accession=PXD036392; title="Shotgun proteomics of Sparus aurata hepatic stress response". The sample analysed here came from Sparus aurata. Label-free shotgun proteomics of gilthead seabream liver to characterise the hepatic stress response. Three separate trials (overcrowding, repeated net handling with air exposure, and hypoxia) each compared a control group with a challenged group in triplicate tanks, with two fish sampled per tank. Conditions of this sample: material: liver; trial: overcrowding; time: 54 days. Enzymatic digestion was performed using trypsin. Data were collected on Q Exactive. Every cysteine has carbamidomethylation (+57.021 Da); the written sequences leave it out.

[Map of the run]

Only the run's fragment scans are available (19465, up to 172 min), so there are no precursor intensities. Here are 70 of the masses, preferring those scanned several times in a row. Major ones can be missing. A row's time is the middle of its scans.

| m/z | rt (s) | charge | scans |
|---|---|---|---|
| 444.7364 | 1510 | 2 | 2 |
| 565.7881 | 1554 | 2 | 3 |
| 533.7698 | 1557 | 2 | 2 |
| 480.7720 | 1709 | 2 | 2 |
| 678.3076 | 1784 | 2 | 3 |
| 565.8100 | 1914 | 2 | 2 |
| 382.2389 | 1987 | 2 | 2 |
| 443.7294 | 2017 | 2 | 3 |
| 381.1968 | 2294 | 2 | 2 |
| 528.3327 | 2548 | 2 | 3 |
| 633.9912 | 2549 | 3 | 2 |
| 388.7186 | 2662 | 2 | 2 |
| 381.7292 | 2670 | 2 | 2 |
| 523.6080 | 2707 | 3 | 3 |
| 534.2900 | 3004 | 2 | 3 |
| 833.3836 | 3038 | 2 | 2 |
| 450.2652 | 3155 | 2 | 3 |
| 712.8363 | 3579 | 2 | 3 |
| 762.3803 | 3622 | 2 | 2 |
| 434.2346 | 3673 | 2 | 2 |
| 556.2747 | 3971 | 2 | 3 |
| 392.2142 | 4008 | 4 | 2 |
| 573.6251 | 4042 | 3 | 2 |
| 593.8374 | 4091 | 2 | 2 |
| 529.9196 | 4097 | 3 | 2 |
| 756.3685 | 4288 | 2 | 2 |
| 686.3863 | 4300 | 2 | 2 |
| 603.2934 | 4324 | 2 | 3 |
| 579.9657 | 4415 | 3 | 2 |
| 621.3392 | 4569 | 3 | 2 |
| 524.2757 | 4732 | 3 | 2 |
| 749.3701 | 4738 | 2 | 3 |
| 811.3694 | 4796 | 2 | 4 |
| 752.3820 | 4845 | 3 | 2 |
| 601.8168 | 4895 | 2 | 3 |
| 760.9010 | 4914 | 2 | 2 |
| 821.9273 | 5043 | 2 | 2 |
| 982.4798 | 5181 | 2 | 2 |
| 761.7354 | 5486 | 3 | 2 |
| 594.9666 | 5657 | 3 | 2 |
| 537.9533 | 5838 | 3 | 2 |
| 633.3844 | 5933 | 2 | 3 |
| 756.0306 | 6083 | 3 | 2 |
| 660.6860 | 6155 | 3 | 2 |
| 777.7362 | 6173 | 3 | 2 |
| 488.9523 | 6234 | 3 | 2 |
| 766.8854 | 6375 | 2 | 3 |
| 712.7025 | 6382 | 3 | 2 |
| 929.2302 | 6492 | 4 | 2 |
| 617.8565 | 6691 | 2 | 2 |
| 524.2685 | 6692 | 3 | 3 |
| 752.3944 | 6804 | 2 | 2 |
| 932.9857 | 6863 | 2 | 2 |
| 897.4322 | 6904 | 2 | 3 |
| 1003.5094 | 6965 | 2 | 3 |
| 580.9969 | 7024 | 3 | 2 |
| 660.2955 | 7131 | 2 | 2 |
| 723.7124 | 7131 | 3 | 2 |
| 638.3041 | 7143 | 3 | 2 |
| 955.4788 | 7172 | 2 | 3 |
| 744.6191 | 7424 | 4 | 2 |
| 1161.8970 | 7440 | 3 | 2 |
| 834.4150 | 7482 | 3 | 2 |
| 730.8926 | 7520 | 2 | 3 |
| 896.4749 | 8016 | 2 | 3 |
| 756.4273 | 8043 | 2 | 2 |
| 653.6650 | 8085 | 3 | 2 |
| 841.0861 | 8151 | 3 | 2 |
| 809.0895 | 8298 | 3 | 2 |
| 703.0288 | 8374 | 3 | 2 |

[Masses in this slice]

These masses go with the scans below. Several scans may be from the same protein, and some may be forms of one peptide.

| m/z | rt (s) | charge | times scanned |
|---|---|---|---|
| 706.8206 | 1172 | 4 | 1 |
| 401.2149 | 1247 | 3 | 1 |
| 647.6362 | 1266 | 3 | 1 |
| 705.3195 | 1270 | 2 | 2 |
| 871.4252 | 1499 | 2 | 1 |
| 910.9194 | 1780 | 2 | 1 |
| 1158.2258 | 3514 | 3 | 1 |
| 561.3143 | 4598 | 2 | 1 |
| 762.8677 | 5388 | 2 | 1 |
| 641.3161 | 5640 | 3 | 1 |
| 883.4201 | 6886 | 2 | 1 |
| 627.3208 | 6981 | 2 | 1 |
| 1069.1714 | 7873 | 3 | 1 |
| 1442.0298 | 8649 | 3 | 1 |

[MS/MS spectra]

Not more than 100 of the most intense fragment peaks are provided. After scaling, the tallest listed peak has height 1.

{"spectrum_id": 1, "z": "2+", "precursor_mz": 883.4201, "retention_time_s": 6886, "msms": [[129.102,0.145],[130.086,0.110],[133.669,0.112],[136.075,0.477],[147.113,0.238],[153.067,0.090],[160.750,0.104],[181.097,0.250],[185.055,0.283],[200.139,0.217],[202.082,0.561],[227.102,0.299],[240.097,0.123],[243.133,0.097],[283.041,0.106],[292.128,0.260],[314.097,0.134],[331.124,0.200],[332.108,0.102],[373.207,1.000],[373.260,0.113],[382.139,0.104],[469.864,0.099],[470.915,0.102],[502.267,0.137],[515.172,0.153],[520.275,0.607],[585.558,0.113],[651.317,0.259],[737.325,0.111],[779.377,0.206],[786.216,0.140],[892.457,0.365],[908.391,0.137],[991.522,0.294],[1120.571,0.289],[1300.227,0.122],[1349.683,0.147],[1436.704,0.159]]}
Ions assigned:
147.11  y1
373.21  y3
520.28  y4
651.32  y5
779.38  y6
892.46  y7
991.52  y8
1120.57  y9
202.08  b2
331.12  b3
129.10  y1-H2O
130.09  y1-NH3
502.27  y4-H2O
185.06  b2-NH3
314.10  b3-NH3
515.17  b5-H2O
227.10  int PE
243.13  int LE
332.11  int ESD
Candidates: {"SNESDLEVIQMFPEK": "99%"}

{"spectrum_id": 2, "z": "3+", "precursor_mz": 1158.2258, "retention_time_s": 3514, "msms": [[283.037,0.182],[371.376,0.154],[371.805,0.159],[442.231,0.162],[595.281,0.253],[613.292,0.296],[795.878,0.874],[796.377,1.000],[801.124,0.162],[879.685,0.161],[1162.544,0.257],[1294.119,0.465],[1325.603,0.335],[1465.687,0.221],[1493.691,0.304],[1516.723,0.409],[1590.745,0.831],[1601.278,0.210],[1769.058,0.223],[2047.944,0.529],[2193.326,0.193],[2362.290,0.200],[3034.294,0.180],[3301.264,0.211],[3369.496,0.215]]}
Ions assigned:
1162.54  y10
1325.60  y11
1493.69  y13
1590.75  y14
795.88  y14^2
1294.12  y23^2
1465.69  y26^2
442.23  b5
613.29  int PATNTQ
796.38  y14^2 iso1
Candidates: {"TTAPATNTQPAIMKPTEEPPAYSQSQAQEQTR": "60%"}

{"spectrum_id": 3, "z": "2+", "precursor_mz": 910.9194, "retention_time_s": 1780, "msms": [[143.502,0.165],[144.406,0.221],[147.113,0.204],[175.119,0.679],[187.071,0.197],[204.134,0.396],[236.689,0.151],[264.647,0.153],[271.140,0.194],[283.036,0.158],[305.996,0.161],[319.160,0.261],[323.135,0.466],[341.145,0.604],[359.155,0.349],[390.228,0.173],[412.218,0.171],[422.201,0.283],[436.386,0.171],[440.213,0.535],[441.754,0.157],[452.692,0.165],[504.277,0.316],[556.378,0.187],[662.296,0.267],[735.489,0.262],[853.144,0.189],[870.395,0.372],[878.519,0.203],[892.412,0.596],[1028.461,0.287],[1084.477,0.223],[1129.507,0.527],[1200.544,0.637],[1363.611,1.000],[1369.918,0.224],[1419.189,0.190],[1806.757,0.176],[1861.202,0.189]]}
Ions assigned:
147.11  y1
204.13  y2
319.16  y3
662.30  y6
870.40  y8
1028.46  y10
1129.51  y11
1200.54  y12
1363.61  y13
187.07  b2
359.16  b4
341.15  b4-H2O
440.21  b5-H2O
Candidates: {"EGATVYATGTHADVEDGK": "99%"}

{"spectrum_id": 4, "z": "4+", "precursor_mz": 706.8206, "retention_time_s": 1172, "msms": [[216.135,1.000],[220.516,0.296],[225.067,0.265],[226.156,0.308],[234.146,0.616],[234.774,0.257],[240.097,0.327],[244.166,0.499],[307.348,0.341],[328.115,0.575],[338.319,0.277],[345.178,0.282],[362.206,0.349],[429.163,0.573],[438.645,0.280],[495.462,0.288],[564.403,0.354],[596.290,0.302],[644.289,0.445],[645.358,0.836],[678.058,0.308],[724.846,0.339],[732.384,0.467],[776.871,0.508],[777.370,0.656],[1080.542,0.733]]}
Ions assigned:
234.15  y2
362.21  y3
645.36  y6
732.38  y7
1080.54  y10
776.87  y14^2
216.14  b2
644.29  b6
345.18  y3-NH3
596.29  y11-H2O^2
724.85  y13-NH3^2
226.16  int KP
328.12  int PDD
429.16  int PDDT
777.37  y14^2 iso1
Candidates: {"SKPDDTPSDSNQSQQEPNHSPSVQSK": "90%"}

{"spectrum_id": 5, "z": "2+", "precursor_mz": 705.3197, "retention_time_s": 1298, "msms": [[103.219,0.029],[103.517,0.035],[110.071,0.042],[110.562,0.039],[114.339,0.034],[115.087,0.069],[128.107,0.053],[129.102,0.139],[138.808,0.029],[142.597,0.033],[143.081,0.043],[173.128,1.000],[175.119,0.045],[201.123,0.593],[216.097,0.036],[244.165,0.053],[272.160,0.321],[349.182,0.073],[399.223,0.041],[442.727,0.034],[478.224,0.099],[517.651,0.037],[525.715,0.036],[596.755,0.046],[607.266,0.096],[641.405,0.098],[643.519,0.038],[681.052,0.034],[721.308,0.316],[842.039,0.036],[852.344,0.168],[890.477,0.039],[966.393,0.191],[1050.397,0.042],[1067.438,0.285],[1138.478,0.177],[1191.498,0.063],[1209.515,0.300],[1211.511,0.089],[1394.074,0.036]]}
Ions assigned:
175.12  y1
349.18  y3
478.22  y4
607.27  y5
721.31  y6
852.34  y7
966.39  y8
1067.44  y9
1138.48  y10
1209.52  y11
201.12  b2
272.16  b3
525.72  y9-NH3^2
1191.50  y11-H2O
173.13  a2
244.17  a3
115.09  int AA-CO
143.08  int AA
216.10  int TN
Candidates: {"TVAATNMNEESSR": "99%"}

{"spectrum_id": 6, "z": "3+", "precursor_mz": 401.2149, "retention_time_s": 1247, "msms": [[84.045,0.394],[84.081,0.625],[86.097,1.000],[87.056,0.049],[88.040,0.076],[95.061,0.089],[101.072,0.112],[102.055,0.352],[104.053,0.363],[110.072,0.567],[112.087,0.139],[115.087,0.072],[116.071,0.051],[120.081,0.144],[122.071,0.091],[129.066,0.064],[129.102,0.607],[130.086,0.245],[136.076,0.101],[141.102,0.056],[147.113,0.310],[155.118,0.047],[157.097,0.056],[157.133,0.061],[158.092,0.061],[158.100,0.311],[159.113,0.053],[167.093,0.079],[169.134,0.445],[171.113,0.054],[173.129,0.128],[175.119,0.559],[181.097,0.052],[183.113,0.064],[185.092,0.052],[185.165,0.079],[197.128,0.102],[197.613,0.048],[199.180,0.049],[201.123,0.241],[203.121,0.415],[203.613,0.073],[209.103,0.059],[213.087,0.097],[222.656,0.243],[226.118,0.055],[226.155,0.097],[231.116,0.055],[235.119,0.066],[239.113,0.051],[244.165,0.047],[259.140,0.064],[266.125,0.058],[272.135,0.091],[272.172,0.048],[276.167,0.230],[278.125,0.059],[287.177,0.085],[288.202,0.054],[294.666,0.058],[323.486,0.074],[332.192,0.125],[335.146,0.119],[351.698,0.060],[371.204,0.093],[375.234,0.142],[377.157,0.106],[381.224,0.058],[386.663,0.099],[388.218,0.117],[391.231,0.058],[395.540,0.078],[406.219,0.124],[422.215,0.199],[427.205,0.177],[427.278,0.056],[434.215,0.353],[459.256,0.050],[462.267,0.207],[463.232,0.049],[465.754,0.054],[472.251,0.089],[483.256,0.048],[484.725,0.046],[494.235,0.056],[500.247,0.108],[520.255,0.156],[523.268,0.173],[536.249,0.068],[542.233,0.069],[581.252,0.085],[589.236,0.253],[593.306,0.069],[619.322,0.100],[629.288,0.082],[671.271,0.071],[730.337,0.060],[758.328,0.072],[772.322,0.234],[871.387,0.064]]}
Ions assigned:
175.12  y1
222.66  y3^2
287.18  y4^2
351.70  y5^2
465.75  y7^2
523.27  y8^2
272.14  b2
371.20  b3
500.25  b4
629.29  b5
758.33  b6
158.09  y1-NH3
427.28  y3-NH3
427.21  b7-H2O^2
472.25  a4
730.34  a6
395.54  p-NH3^3
84.05  E-H2O immonium
86.10  L/I immonium
88.04  D immonium
102.06  E immonium
112.09  R-NH3 immonium
Candidates: {"RDVEEELRR": "99%"}
Another precursor seems to contribute: MVPVTEDHDR, 3+, precursor 400.19. Ions: b2 231.12, y4 542.23, y5 671.27, y6 772.32, y7 871.39

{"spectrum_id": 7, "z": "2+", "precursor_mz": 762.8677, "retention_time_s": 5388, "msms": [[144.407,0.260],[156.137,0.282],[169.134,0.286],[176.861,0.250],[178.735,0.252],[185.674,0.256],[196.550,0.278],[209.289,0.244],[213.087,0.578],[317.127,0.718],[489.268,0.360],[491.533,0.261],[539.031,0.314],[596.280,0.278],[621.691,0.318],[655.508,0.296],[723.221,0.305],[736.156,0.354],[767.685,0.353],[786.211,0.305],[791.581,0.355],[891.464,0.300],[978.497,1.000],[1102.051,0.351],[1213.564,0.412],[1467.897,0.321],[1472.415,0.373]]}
Ions assigned:
891.46  y9
978.50  y10
317.13  b3
Candidates: {"MGQMVSSGMGLALSR": "60%"}

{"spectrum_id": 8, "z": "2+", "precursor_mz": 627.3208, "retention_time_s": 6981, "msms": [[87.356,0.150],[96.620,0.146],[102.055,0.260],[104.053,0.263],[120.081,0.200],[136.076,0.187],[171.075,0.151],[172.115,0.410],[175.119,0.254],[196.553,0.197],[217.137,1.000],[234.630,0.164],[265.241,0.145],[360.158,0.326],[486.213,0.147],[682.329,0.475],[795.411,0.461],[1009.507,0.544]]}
Ions assigned:
175.12  y1
682.33  y5
795.41  y6
1009.51  y8
360.16  b3
217.14  a2
104.05  M immonium
136.08  Y immonium
Candidates: {"MIDVIAYSWR": "99%"}

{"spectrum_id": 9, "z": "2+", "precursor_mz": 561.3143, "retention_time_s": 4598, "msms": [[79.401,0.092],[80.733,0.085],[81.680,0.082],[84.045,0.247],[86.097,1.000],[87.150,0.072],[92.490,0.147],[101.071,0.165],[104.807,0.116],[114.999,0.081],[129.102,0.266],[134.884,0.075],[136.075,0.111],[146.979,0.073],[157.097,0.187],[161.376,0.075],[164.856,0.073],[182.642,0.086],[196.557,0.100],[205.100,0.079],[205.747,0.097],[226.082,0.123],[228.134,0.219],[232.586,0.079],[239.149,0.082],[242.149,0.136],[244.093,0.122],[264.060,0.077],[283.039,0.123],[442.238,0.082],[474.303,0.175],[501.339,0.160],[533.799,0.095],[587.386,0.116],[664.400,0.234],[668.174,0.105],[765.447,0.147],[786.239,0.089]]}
Ions assigned:
501.34  y4
664.40  y5
765.45  y6
244.09  b2
129.10  y1-H2O
226.08  b2-H2O
84.05  E-H2O immonium
86.10  L/I immonium
101.07  Q immonium
136.08  Y immonium
Candidates: {"ENLTYLQLK": "99%"}

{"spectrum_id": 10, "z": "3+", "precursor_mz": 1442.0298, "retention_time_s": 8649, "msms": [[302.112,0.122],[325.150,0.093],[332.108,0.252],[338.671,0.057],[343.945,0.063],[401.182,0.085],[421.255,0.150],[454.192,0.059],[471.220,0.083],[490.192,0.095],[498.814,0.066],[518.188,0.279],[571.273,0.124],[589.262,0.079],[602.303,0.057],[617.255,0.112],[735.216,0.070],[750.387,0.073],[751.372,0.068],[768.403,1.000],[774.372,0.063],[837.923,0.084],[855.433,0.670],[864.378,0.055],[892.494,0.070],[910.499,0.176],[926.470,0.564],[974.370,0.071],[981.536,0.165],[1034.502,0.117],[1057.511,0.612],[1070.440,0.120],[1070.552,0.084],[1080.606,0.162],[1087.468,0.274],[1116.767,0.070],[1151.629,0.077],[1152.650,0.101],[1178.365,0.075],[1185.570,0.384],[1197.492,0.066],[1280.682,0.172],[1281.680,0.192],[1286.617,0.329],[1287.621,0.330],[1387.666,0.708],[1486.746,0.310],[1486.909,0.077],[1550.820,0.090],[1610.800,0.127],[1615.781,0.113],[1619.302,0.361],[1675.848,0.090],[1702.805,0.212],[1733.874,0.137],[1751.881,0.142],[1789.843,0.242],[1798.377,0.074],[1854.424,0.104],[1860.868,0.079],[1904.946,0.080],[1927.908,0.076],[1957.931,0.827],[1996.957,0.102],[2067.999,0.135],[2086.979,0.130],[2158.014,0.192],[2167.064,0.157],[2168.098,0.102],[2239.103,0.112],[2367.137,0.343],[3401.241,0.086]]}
Ions assigned:
421.26  y3
768.40  y6
855.43  y7
926.47  y8
1057.51  y9
1185.57  y10
1286.62  y11
1387.67  y12
1486.75  y13
1615.78  y14
1702.81  y15
1789.84  y16
1860.87  y17
1957.93  y18
2086.98  y19
2158.01  y20
1619.30  y30^2
1675.85  y31^2
1854.42  y34^2
332.11  b3
518.19  b4
617.26  b5
1087.47  b9
1996.96  b17
2068.00  b18
1034.50  b18^2
2167.06  b19
2367.14  b21
750.39  y6-H2O
751.37  y6-NH3
1610.80  y30-NH3^2
1070.44  b9-NH3
490.19  a4
589.26  a5
302.11  int DW
401.18  int DWV
471.22  int DQNL
571.27  int PASSEV
1287.62  y11 iso1
Candidates: {"SEDWVDQNLPLTERELAAVAEPASSEVTTQMASPSYFVR": "99%"}

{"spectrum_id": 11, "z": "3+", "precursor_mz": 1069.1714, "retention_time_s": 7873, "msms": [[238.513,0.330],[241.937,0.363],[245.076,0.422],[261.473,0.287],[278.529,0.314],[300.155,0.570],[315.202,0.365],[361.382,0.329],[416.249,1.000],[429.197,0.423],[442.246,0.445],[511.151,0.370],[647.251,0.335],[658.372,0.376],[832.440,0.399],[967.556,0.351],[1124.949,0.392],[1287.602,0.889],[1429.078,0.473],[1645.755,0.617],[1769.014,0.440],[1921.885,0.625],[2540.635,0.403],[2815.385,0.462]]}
Ions assigned:
416.25  y4
658.37  y6
832.44  y8
1287.60  y12
1645.76  y15
300.16  b3
429.20  b4
Candidates: {"ALDELMDGDIIVFQKDDPENDSSELPTAK": "90%"}

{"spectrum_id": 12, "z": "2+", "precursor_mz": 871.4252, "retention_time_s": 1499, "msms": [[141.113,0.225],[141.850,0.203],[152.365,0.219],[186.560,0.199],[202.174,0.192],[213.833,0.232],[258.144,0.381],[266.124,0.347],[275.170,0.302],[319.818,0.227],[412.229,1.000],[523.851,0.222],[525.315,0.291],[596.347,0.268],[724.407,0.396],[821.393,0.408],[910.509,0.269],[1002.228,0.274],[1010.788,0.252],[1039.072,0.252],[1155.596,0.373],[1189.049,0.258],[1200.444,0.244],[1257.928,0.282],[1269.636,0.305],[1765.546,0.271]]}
Ions assigned:
275.17  y2
412.23  y3
525.32  y4
596.35  y5
724.41  y6
910.51  y8
1155.60  y11
1269.64  y13
821.39  y19^2
258.14  y2-NH3
266.12  int HQ
Candidates: {"VSGGGGGGGGGMSVQAIHQK via the M+1 peak": "90%"}

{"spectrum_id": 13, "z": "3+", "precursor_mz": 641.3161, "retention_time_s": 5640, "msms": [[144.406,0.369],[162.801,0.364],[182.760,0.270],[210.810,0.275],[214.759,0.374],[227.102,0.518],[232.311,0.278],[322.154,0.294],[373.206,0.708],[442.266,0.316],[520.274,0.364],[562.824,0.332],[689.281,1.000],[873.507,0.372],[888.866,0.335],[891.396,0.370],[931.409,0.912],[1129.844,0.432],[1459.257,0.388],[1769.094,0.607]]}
Ions assigned:
373.21  y3
520.27  y4
689.28  b6
931.41  b8
Candidates: {"RSNESDLEVIQMFPEK": "90%"}

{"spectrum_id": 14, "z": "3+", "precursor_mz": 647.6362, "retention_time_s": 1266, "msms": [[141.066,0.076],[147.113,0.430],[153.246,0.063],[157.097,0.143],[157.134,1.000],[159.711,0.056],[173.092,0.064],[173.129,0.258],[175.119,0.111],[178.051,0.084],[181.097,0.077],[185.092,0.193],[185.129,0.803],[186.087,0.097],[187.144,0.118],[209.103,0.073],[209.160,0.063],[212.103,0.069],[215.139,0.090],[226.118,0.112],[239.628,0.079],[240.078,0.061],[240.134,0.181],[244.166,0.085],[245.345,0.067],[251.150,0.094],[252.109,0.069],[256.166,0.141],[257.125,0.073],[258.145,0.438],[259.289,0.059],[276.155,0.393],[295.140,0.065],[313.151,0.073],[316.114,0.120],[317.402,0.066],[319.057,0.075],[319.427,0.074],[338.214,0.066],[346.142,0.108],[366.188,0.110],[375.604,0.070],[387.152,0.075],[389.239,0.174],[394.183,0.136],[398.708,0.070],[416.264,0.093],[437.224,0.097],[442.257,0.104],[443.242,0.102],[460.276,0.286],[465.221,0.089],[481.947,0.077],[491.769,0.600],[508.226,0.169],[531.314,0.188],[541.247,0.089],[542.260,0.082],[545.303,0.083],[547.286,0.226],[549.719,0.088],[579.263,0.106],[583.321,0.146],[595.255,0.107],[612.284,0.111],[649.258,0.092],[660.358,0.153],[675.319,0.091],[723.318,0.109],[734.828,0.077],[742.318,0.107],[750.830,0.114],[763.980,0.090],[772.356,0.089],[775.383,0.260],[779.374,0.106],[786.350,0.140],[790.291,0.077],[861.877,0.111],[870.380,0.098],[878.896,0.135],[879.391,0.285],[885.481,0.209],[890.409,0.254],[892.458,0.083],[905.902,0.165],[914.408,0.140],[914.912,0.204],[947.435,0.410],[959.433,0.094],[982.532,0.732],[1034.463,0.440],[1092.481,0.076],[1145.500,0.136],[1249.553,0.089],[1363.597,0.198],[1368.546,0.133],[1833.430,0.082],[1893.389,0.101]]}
Ions assigned:
147.11  y1
276.16  y2
389.24  y3
460.28  y4
531.31  y5
660.36  y6
775.38  y7
890.41  y8
947.44  y9
1034.46  y10
1249.55  y12
1363.60  y13
750.83  y14^2
786.35  y15^2
878.90  y17^2
914.41  y18^2
185.13  b2
256.17  b3
779.37  b8
258.15  y2-H2O
1145.50  y11-NH3
742.32  y14-NH3^2
870.38  y17-NH3^2
905.90  y18-NH3^2
675.32  b7-NH3
157.13  a2
186.09  int AN
209.10  int AH
252.11  int HN
257.13  int AAN
316.11  int DEA
387.15  int DEAA
394.18  int ANAH
914.91  y18^2 iso1
Candidates: {"LAANAHNSQSGDDEAAIEK": "99%"}

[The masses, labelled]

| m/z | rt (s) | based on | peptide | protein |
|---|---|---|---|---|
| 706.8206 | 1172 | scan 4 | SKPDDTPSDSNQSQQEPNHSPSVQSK | KIF13B |
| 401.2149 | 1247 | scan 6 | RDVEEELRR | DSP |
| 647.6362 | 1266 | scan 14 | LAANAHNSQSGDDEAAIEK | a variant or close relative of KIF13B |
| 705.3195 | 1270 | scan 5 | TVAATNMNEESSR | KIF13B |
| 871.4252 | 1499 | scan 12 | VSGGGGGGGGGMSVQAIHQK via the M+1 peak | DSP |
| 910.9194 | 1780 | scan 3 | EGATVYATGTHADVEDGK | pycr1b |
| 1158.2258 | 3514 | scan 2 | TTAPATNTQPAIMKPTEEPPAYSQSQAQEQTR (uncertain) | scamp1, if the peptide is right |
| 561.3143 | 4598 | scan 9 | ENLTYLQLK | DSP |
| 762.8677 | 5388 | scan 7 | MGQMVSSGMGLALSR (uncertain) | plin3, if the peptide is right |
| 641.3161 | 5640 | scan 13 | RSNESDLEVIQMFPEK | AIFM1 |
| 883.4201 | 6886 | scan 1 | SNESDLEVIQMFPEK | AIFM1 |
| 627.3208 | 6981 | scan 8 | MIDVIAYSWR | Glutathione S-transferase rho (A0A671U158) |
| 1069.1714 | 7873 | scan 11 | ALDELMDGDIIVFQKDDPENDSSELPTAK | USP7 |
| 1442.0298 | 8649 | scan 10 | SEDWVDQNLPLTERELAAVAEPASSEVTTQMASPSYFVR | plin3 |

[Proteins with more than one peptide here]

- Scans 1 and 13: 2 peptides of Apoptosis-inducing factor 1, mitochondrial (AIFM1, A0A671W916). These scans cover residues 527-542 of its 816 residues.
- Scans 4, 5 and 14: 3 peptides of Kinesin family member 13B (KIF13B, A0A671XLT9) or of its close relatives.
- Scans 6, 9 and 12: 3 peptides of Desmoplakin (DSP, A0A671Y523). These scans cover residues 68-87, 1252-1260 and 2267-2275 of its 2715 residues.